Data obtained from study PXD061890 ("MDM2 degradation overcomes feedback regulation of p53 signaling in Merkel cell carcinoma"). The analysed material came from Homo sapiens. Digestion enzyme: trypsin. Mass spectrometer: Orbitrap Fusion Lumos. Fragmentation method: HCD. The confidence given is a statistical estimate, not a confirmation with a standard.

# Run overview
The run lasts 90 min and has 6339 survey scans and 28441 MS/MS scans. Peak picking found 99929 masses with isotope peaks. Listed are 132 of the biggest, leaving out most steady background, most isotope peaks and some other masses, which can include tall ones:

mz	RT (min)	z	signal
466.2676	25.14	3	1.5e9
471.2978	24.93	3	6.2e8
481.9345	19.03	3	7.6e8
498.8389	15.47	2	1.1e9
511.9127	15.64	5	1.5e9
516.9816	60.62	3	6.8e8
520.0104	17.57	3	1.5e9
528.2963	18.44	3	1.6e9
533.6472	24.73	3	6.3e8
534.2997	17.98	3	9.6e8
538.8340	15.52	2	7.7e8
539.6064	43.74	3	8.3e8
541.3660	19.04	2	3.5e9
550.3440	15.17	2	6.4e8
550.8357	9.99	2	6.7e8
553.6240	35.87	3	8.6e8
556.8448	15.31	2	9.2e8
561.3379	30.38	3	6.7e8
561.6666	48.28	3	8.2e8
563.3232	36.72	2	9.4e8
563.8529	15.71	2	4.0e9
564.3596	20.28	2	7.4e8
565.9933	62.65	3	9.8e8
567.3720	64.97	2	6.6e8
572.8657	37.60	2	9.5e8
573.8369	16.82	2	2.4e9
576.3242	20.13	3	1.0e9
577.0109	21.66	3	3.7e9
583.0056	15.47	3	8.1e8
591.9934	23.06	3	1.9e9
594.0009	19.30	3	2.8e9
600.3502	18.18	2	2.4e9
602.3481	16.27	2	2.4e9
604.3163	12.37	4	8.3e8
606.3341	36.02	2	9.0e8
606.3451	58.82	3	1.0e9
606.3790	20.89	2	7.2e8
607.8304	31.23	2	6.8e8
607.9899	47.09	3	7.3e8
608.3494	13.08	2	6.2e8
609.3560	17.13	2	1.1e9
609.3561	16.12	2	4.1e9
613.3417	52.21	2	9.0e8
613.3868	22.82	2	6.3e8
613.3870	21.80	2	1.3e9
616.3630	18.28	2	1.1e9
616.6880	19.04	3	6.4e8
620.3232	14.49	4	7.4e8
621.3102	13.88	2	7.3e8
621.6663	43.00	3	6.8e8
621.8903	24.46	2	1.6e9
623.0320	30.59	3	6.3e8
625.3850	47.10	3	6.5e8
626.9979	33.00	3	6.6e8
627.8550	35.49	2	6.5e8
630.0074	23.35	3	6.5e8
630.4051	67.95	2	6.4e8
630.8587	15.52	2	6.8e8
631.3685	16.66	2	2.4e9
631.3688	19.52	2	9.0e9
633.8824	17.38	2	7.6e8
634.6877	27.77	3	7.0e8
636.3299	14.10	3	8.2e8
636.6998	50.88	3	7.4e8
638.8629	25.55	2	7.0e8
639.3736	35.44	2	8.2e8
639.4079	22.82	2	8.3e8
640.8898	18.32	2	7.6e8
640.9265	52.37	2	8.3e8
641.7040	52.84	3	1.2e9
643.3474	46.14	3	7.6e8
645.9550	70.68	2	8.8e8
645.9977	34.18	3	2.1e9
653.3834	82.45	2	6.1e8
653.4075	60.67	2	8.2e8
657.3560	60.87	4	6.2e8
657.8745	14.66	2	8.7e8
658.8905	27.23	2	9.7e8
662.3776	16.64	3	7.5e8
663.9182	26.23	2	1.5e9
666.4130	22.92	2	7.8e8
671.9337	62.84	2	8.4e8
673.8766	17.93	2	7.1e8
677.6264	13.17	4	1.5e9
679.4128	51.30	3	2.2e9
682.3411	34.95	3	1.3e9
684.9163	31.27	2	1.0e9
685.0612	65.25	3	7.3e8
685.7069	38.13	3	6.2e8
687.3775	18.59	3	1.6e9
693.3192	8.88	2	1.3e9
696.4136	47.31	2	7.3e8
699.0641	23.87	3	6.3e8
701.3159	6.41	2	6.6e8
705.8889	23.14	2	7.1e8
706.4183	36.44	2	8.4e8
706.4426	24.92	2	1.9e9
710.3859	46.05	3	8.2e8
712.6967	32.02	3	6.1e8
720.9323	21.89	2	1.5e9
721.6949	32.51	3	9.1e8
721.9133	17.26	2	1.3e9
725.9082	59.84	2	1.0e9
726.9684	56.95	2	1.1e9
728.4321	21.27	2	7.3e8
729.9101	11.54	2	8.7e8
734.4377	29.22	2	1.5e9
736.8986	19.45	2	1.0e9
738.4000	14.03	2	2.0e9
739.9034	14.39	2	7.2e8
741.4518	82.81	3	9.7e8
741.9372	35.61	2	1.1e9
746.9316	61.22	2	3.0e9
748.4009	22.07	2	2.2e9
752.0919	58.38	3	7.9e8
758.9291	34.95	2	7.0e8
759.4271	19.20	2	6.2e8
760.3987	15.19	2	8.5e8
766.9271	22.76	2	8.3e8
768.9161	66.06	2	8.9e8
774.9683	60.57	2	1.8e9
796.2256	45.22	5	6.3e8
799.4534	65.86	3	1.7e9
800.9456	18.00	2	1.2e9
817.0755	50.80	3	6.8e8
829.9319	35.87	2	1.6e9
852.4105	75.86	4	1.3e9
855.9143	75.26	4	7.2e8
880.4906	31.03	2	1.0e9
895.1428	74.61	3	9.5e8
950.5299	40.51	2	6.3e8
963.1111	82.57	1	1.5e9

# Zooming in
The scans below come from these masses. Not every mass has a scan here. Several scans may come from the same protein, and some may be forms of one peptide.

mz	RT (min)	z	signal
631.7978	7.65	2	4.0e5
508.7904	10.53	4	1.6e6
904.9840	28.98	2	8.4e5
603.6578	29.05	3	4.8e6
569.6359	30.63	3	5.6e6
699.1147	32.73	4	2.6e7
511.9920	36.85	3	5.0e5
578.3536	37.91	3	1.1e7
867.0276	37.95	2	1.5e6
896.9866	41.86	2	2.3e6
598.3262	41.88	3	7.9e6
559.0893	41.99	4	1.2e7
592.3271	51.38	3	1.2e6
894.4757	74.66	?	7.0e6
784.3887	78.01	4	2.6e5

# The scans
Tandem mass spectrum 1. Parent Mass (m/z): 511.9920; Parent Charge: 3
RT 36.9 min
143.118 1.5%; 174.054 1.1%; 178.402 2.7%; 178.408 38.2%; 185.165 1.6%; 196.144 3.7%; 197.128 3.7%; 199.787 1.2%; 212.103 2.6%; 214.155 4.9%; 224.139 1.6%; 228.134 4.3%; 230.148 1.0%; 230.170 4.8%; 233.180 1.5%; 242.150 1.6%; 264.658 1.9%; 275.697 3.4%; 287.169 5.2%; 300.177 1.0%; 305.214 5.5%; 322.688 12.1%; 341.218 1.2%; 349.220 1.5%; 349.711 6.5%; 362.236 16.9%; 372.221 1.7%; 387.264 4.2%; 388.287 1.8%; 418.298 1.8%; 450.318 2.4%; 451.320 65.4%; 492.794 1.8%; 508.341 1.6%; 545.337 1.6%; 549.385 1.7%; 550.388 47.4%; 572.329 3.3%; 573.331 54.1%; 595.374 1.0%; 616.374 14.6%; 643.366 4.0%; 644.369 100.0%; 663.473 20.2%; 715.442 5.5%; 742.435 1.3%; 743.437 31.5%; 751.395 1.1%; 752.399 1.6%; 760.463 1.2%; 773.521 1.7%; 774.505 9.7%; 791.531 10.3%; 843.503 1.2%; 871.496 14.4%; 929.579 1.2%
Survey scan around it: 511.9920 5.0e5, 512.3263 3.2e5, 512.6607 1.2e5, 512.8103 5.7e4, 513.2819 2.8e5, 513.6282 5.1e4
Marked peaks:
451.32 y1
550.39 y2
275.70 y2 2+
663.47 y3
791.53 y4
362.24 b1
573.33 b3
644.37 b4
743.44 b5
871.50 b6
773.52 y4-H2O
774.51 y4-NH3
545.34 a3
616.37 a4
715.44 a5
843.50 a6
212.10 PN internal
214.16 QL-CO internal
228.13 VQ internal
242.15 QL internal
341.22 VQL internal
305.21 whole tag
Peptide: (+304.21)-GPNAVQLVK(+304.21)
Est. probability: 0.99
From: E3 ubiquitin-protein ligase HUWE1 (HUWE1, Q7Z6Z7)

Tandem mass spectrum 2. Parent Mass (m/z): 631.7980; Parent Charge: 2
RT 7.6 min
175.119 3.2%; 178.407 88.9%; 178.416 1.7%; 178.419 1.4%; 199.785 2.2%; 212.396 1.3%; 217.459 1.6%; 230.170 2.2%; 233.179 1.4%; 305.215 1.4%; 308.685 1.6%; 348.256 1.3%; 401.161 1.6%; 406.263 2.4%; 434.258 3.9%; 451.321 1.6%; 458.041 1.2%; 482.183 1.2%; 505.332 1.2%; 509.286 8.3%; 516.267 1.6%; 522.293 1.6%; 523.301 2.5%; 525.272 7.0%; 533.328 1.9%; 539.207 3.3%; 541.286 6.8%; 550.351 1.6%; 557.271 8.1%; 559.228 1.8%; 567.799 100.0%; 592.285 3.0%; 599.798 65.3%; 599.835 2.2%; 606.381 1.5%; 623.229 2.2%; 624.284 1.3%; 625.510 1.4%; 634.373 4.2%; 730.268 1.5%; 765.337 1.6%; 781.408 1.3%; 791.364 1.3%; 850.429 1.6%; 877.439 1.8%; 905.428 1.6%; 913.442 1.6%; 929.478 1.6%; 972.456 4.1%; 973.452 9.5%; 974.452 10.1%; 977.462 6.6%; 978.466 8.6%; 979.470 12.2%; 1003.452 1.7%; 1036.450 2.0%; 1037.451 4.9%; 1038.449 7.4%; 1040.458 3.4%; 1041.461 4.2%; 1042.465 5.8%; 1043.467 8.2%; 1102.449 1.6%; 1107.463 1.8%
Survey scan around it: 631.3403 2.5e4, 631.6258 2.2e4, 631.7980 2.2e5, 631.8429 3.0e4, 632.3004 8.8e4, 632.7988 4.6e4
Marked peaks:
175.12 y1
482.18 y3
730.27 y5
434.26 b1
533.33 b2
634.37 b3
781.41 b4
765.34 y6-CH4SO
877.44 b5-CH4SO
406.26 a1
505.33 a2
606.38 a3
599.80 parent-CH4SO 2+
305.22 whole tag
Peptide: (+304.21)-EVTM(+15.99)C(+57.02)M(+15.99)R
Est. probability: 0.55
From: FYVE, RhoGEF and PH domain-containing protein 1 (FGD1, P98174), if the peptide is right

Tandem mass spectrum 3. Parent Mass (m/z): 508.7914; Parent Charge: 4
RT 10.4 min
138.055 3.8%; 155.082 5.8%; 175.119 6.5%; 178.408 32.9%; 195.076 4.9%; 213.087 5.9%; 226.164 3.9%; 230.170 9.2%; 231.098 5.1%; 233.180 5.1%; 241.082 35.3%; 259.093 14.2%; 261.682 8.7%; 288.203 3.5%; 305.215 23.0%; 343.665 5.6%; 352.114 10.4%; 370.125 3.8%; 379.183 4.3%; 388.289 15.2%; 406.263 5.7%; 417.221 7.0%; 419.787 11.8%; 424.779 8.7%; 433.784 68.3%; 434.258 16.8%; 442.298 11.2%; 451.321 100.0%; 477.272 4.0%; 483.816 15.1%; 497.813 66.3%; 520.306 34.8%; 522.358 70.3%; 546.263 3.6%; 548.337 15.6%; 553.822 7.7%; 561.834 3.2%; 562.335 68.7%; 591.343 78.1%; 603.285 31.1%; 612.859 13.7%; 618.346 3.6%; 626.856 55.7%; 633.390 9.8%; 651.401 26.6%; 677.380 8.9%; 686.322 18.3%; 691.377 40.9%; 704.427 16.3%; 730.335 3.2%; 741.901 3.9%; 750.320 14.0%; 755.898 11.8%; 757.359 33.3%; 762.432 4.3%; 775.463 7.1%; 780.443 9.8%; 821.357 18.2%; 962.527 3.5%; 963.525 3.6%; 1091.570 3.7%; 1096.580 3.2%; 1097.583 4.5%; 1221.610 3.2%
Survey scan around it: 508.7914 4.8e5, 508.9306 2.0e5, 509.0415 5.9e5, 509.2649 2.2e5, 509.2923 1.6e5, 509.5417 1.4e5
Marked peaks:
451.32 y1
226.16 y1 2+
522.36 y2
261.68 y2 2+
651.40 y3
780.44 y4
434.26 b1
433.78 b2 2+
497.81 b3 2+
562.34 b4 2+
626.86 b5 2+
691.38 b6 2+
755.90 b7 2+
633.39 y3-H2O
762.43 y4-H2O
424.78 b2-H2O 2+
553.82 b4-NH3 2+
618.35 b5-NH3 2+
406.26 a1
231.10 EE-CO internal
241.08 EE-H2O internal
259.09 EE internal
305.22 whole tag
Peptide: (+304.21)-EK(+304.21)QEEEEAK(+304.21)
Est. probability: 0.99
From: E3 ubiquitin-protein ligase HUWE1 (HUWE1, Q7Z6Z7)

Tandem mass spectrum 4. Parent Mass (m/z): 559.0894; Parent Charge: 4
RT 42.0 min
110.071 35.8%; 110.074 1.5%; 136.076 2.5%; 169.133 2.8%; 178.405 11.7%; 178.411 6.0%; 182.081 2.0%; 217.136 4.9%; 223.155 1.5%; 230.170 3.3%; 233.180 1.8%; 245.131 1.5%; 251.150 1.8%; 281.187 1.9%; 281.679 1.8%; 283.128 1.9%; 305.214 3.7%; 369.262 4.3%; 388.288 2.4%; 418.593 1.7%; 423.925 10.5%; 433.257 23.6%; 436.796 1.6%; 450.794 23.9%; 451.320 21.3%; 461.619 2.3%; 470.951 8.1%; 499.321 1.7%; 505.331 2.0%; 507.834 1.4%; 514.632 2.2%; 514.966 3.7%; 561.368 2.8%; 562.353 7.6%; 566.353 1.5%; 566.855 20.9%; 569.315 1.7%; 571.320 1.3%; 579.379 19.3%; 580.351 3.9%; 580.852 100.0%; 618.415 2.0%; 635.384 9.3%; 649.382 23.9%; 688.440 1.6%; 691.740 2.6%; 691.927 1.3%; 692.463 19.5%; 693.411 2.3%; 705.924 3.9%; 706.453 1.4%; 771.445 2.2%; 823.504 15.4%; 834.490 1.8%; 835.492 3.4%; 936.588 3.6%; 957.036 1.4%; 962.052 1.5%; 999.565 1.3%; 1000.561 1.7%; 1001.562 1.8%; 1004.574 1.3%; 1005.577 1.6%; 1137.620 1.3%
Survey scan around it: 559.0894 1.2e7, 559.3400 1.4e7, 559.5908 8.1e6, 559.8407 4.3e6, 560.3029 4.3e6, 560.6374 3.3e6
Marked peaks:
451.32 y1
579.38 y2
692.46 y3
823.50 y4
936.59 y5
369.26 b1 2+
450.79 b2 2+
499.32 b3 2+
580.85 b4 2+
649.38 b5 2+
433.26 b5 3+
705.92 b6 2+
470.95 b6 3+
771.45 b7 2+
514.63 b7 3+
561.37 y2-H2O
562.35 y2-NH3
281.68 y2-NH3 2+
217.14 LM-CO internal
223.16 HL-CO internal
245.13 LM internal
251.15 HL internal
110.07 immonium H
136.08 immonium Y
305.21 whole tag
514.97 b7 3+ isotope
Peptide: (+304.21)-K(+304.21)YPYHLMLQK(+304.21)
Est. probability: 0.99
From: E3 ubiquitin-protein ligase HUWE1 (HUWE1, Q7Z6Z7)

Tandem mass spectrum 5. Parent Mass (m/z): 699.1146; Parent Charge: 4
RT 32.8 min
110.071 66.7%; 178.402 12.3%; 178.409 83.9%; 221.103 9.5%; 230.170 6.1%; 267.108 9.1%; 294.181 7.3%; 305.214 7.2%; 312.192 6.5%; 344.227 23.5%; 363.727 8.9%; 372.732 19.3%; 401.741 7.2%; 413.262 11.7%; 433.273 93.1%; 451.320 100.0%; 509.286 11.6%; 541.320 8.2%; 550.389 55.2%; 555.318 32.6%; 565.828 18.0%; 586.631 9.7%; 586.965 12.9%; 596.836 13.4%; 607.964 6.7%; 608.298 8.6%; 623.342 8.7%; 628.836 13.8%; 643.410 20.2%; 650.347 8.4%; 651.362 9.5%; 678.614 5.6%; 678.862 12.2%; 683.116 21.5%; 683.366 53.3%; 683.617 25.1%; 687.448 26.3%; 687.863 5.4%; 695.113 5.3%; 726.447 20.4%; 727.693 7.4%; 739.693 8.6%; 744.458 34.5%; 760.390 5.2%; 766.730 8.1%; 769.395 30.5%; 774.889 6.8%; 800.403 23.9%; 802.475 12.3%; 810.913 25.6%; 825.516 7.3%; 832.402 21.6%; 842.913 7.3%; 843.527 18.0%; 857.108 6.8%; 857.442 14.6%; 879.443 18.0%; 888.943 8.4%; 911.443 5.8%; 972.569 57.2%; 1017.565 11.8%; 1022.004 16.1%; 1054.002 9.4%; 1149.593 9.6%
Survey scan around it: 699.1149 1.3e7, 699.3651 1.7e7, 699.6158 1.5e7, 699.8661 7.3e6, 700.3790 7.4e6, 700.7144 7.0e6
Marked peaks:
451.32 y1
550.39 y2
687.45 y3
344.23 y3 2+
802.48 y4
401.74 y4 2+
1017.57 y6
509.29 y6 2+
565.83 y7 2+
623.34 y8 2+
687.86 y9 2+
769.40 y10 2+
842.91 y11 2+
911.44 y12 2+
607.96 y12 3+
433.27 b1
643.41 b3
744.46 b4
843.53 b5
972.57 b6
555.32 b7 2+
628.84 b8 2+
774.89 b10 2+
832.40 b11 2+
888.94 b12 2+
1054.00 b15 2+
678.86 y9-H2O 2+
760.39 y10-H2O 2+
810.91 y11-CH4SO 2+
879.44 y12-CH4SO 2+
726.45 b4-H2O
825.52 b5-H2O
683.12 parent-CH4SO 4+
267.11 EH internal
294.18 PLT-H2O internal
312.19 PLT internal
110.07 immonium H
305.21 whole tag
608.30 y12 3+ isotope
683.37 parent-CH4SO 4+ isotope
683.62 parent-CH4SO 4+ 2nd isotope
Peptide: (+304.21)-QPLTVEHM(+15.99)YEDISQDHVK(+304.21)
Est. probability: 0.99
From: Ubiquitin-like-conjugating enzyme ATG3 (ATG3, Q9NT62)

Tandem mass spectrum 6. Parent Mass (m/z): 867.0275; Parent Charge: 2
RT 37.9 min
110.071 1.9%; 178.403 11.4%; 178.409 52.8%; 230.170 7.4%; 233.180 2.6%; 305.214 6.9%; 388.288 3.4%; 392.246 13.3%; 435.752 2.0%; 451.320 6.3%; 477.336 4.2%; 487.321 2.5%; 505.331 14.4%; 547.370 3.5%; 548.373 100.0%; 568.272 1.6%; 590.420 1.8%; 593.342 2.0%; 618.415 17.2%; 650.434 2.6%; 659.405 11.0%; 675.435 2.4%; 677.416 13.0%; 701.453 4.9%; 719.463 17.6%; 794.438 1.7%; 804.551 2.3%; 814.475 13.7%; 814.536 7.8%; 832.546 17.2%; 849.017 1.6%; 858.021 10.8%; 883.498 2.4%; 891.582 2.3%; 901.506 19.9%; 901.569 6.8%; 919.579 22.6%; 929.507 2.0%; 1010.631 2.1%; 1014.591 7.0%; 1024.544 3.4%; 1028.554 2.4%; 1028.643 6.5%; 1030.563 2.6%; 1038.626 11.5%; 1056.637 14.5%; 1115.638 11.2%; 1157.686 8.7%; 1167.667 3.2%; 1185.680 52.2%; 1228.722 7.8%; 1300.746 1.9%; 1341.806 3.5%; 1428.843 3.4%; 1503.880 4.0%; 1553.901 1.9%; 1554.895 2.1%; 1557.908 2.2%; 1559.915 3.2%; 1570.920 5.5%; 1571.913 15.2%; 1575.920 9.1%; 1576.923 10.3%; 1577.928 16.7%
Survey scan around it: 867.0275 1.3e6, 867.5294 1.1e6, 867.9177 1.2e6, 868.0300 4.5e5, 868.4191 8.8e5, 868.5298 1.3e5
Marked peaks:
451.32 y1
548.37 y2
677.42 y3
814.48 y4
901.51 y5
1014.59 y6
1115.64 y7
1228.72 y8
1341.81 y9
392.25 b1
505.33 b2
618.42 b3
719.46 b4
832.55 b5
919.58 b6
1056.64 b7
1185.68 b8
593.34 b8 2+
659.41 y3-H2O
883.50 y5-H2O
487.32 b2-H2O
701.45 b4-H2O
814.54 b5-H2O
901.57 b6-H2O
1038.63 b7-H2O
1167.67 b8-H2O
477.34 a2
590.42 a3
804.55 a5
891.58 a6
1028.64 a7
1157.69 a8
858.02 parent-H2O 2+
110.07 immonium H
305.21 whole tag
Peptide: (+304.21)-SILTLSHEPK(+304.21)
Est. probability: 0.99
From: E3 ubiquitin-protein ligase HUWE1 (HUWE1, Q7Z6Z7)

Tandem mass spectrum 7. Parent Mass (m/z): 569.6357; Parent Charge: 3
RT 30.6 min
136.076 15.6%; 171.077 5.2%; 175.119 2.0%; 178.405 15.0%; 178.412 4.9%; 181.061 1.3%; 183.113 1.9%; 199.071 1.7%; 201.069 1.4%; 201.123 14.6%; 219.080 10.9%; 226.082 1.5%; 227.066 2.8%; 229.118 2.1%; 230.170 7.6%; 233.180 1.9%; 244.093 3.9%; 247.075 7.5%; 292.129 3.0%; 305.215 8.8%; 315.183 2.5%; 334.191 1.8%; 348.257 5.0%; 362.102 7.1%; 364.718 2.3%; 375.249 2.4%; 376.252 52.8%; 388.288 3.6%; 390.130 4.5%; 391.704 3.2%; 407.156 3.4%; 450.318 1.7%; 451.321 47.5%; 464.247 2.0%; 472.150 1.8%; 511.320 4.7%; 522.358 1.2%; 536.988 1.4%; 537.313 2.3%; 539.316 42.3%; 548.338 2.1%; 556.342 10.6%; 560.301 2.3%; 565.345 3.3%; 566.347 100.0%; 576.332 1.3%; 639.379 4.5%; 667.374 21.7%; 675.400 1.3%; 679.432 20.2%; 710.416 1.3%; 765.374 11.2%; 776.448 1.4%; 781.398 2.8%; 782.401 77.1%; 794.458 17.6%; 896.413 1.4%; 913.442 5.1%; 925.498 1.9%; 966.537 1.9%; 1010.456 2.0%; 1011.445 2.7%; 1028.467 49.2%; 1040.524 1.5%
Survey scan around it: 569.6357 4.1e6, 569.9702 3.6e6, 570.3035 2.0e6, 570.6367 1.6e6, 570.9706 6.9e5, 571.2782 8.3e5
Marked peaks:
451.32 y1
566.35 y2
679.43 y3
794.46 y4
925.50 y5
1040.52 y6
376.25 b1
539.32 b2
667.37 b3
782.40 b4
913.44 b5
1028.47 b6
548.34 y2-H2O
776.45 y4-H2O
765.37 b4-NH3
896.41 b5-NH3
1010.46 b6-H2O
1011.45 b6-NH3
348.26 a1
511.32 a2
639.38 a3
201.12 DI-CO internal
219.08 DM-CO internal
229.12 DI internal
244.09 QD internal
247.08 DM internal
292.13 YQ internal
362.10 DMD internal
407.16 YQD internal
136.08 immonium Y
305.22 whole tag
Peptide: (+304.21)-AYQDMDIDK(+304.21)
Est. probability: 0.99
From: Charged multivesicular body protein 4a (CHMP4A, Q9BY43)

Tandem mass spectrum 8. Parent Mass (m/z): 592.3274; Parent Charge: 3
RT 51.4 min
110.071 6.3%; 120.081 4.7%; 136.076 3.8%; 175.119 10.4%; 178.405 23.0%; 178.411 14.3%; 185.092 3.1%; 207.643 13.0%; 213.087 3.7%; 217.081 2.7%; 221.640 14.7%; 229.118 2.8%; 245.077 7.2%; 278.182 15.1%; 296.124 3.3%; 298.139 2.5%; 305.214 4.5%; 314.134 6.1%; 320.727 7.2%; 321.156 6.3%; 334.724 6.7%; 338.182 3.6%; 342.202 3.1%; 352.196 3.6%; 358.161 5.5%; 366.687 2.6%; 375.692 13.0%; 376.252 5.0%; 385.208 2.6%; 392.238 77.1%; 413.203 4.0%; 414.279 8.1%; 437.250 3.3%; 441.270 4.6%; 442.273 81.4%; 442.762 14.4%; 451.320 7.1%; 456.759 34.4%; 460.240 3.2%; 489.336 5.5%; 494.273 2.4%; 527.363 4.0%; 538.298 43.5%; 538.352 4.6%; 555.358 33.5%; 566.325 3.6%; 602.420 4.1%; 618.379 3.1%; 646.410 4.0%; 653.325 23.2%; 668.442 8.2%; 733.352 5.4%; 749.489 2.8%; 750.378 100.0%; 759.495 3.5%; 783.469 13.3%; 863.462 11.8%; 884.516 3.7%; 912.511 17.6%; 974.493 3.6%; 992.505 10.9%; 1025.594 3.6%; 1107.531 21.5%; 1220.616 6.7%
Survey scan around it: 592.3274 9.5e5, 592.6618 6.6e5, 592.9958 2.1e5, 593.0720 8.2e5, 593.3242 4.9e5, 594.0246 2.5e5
Marked peaks:
175.12 y1
338.18 y2
437.25 y3
538.30 y4
653.33 y5
750.38 y6
375.69 y6 2+
863.46 y7
992.51 y8
1107.53 y9
1220.62 y10
442.27 b1
221.64 b1 2+
555.36 b2
278.18 b2 2+
668.44 b3
334.72 b3 2+
783.47 b4
392.24 b4 2+
912.51 b5
456.76 b5 2+
1025.59 b6
321.16 y2-NH3
733.35 y6-NH3
366.69 y6-H2O 2+
974.49 y8-H2O
414.28 a1
527.36 a2
884.52 a5
185.09 PD-CO internal
213.09 PD internal
217.08 DT internal
229.12 LD internal
245.08 DE internal
296.12 PDT-H2O internal
314.13 PDT internal
342.20 LLD internal
358.16 LDE internal
413.20 PDTV internal
110.07 immonium H
136.08 immonium Y
305.21 whole tag
Peptide: (+304.21)-HLLDELPDTVYR
Est. probability: 0.99
From: E3 ubiquitin-protein ligase HUWE1 (HUWE1, Q7Z6Z7)

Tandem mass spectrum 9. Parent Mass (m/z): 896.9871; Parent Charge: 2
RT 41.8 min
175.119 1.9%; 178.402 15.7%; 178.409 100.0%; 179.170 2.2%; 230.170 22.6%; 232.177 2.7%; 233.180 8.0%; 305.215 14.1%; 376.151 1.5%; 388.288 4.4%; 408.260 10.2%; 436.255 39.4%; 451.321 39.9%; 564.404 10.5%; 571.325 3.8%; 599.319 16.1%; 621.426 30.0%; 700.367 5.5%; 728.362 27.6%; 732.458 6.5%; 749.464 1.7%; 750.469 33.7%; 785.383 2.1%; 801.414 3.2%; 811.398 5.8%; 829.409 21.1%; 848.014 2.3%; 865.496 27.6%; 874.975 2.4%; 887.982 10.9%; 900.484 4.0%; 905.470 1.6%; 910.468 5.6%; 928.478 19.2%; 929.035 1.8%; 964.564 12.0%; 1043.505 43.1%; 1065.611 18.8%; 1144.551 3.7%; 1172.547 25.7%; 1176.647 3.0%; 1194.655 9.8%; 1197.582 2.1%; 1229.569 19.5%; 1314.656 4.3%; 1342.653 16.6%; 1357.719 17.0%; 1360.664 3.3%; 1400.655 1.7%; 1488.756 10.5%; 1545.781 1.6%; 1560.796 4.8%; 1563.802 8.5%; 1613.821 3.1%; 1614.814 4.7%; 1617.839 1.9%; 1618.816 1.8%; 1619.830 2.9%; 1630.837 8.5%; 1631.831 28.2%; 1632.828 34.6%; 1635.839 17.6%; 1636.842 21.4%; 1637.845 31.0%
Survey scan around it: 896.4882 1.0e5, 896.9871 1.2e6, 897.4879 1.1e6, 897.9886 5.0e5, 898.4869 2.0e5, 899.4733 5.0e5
Marked peaks:
451.32 y1
564.40 y2
621.43 y3
750.47 y4
865.50 y5
964.56 y6
1065.61 y7
1194.66 y8
1357.72 y9
436.26 b1
599.32 b2
728.36 b3
829.41 b4
928.48 b5
1043.51 b6
1172.55 b7
1229.57 b8
1342.65 b9
732.46 y4-H2O
1176.65 y8-H2O
811.40 b4-H2O
910.47 b5-H2O
408.26 a1
571.33 a2
700.37 a3
801.41 a4
900.48 a5
1144.55 a7
1314.66 a9
887.98 parent-H2O 2+
305.22 whole tag
Peptide: (+304.21)-MYETVDEGLK(+304.21)
Est. probability: 0.99
From: Protein O-glucosyltransferase 3 (POGLUT3, Q7Z4H8)

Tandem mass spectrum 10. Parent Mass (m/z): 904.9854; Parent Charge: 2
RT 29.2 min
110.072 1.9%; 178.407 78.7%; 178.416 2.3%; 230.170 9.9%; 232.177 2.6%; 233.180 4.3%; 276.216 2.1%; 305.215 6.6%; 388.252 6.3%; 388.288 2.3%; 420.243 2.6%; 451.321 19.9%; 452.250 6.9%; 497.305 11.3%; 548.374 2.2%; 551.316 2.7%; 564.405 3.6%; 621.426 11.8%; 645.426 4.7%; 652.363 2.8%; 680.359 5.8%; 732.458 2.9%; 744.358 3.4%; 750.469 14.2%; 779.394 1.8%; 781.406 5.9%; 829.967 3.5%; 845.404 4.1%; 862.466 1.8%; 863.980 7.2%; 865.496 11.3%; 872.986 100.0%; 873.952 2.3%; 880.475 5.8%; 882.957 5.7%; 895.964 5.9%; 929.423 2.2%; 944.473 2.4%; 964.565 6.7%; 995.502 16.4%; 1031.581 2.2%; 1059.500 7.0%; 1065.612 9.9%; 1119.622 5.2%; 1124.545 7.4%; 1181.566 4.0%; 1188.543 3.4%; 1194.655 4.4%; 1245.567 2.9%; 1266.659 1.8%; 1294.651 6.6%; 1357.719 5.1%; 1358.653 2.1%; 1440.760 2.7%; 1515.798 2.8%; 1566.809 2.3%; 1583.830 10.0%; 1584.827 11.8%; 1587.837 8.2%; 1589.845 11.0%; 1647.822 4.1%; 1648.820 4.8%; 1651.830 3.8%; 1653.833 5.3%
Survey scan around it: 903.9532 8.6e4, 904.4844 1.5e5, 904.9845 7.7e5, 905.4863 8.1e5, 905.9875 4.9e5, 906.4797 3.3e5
Compared with scan 9, the neutral mass is about 16.00 Da heavier. Recurring here: that scan's y2, y3, y4, y5, y6, y7, y8 and y9. Moved by the same mass: that scan's b1 to 452.25, b3 to 744.36, b4 to 845.40, b5 to 944.47, b6 to 1059.50.
Marked peaks:
451.32 y1
564.41 y2
621.43 y3
750.47 y4
865.50 y5
964.57 y6
1065.61 y7
1194.66 y8
1357.72 y9
452.25 b1
744.36 b3
845.40 b4
944.47 b5
1059.50 b6
1188.54 b7
1245.57 b8
1358.65 b9
732.46 y4-H2O
551.32 b2-CH4SO
680.36 b3-CH4SO
781.41 b4-CH4SO
880.48 b5-CH4SO
995.50 b6-CH4SO
1124.55 b7-CH4SO
1181.57 b8-CH4SO
1294.65 b9-CH4SO
872.99 parent-CH4SO 2+
305.22 whole tag
Peptide: (+304.21)-M(+15.99)YETVDEGLK(+304.21)
Est. probability: 0.99
From: Protein O-glucosyltransferase 3 (POGLUT3, Q7Z4H8)

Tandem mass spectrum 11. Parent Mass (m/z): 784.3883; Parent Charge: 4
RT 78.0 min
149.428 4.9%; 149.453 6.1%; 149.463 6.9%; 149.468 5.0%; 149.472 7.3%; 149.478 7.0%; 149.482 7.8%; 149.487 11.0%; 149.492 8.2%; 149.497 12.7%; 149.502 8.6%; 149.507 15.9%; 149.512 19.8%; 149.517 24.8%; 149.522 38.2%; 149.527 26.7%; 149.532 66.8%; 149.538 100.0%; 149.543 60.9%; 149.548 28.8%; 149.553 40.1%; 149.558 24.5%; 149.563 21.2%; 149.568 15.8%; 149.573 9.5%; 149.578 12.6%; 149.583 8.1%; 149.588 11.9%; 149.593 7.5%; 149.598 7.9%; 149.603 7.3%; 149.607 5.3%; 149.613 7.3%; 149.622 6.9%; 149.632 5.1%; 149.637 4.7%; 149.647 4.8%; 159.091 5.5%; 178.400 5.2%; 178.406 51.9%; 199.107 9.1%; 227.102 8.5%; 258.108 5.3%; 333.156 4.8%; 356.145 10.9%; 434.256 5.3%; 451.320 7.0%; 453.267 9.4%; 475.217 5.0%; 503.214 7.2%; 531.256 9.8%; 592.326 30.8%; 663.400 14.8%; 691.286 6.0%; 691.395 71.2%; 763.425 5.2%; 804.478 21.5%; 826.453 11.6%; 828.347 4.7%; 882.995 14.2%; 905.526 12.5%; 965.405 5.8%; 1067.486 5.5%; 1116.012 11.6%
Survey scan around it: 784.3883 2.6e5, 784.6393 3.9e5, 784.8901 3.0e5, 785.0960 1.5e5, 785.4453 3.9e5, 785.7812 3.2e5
Marked peaks:
333.16 y2
531.26 y4
691.29 y5
828.35 y6
965.41 y7
434.26 b1
592.33 b3
691.40 b4
804.48 b5
905.53 b6
663.40 a4
159.09 immonium W
Peptide: (+304.21)-ETGVITPEEFVAAGDHLVHHC(+57.02)PTWQ
Est. probability: 0.90
From: Ubiquitin-like-conjugating enzyme ATG3 (ATG3, Q9NT62)

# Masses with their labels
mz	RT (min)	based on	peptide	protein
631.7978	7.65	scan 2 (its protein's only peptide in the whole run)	(+304.21)-EVTM(+15.99)C(+57.02)M(+15.99)R (uncertain)	FGD1, if the peptide is right (rests on one peptide)
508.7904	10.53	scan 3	(+304.21)-EK(+304.21)QEEEEAK(+304.21)	HUWE1
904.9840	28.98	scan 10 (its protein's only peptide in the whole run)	(+304.21)-M(+15.99)YETVDEGLK(+304.21)	POGLUT3 (rests on one peptide)
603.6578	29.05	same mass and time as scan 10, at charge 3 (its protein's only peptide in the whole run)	(+304.21)-M(+15.99)YETVDEGLK(+304.21)	POGLUT3 (rests on one peptide)
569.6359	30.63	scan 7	(+304.21)-AYQDMDIDK(+304.21)	CHMP4A
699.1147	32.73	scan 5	(+304.21)-QPLTVEHM(+15.99)YEDISQDHVK(+304.21)	ATG3
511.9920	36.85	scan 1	(+304.21)-GPNAVQLVK(+304.21)	HUWE1
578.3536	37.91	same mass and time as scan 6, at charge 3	(+304.21)-SILTLSHEPK(+304.21)	HUWE1
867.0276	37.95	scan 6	(+304.21)-SILTLSHEPK(+304.21)	HUWE1
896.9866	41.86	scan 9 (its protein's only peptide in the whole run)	(+304.21)-MYETVDEGLK(+304.21)	POGLUT3 (rests on one peptide)
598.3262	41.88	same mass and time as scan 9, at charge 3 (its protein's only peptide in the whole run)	(+304.21)-MYETVDEGLK(+304.21)	POGLUT3 (rests on one peptide)
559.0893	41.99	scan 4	(+304.21)-K(+304.21)YPYHLMLQK(+304.21)	HUWE1
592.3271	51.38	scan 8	(+304.21)-HLLDELPDTVYR	HUWE1
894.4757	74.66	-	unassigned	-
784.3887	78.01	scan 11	(+304.21)-ETGVITPEEFVAAGDHLVHHC(+57.02)PTWQ	ATG3

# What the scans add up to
- Scans 1, 3, 4, 6 and 8: 5 peptides of E3 ubiquitin-protein ligase HUWE1 (HUWE1, Q7Z6Z7). These scans cover residues 830-839, 1147-1156, 1412-1420, 1449-1460 and 1918-1926 of its 4374 residues.
- Scans 5 and 11: 2 peptides of Ubiquitin-like-conjugating enzyme ATG3 (ATG3, Q9NT62). These scans cover residues 30-54 and 225-242 of its 314 residues.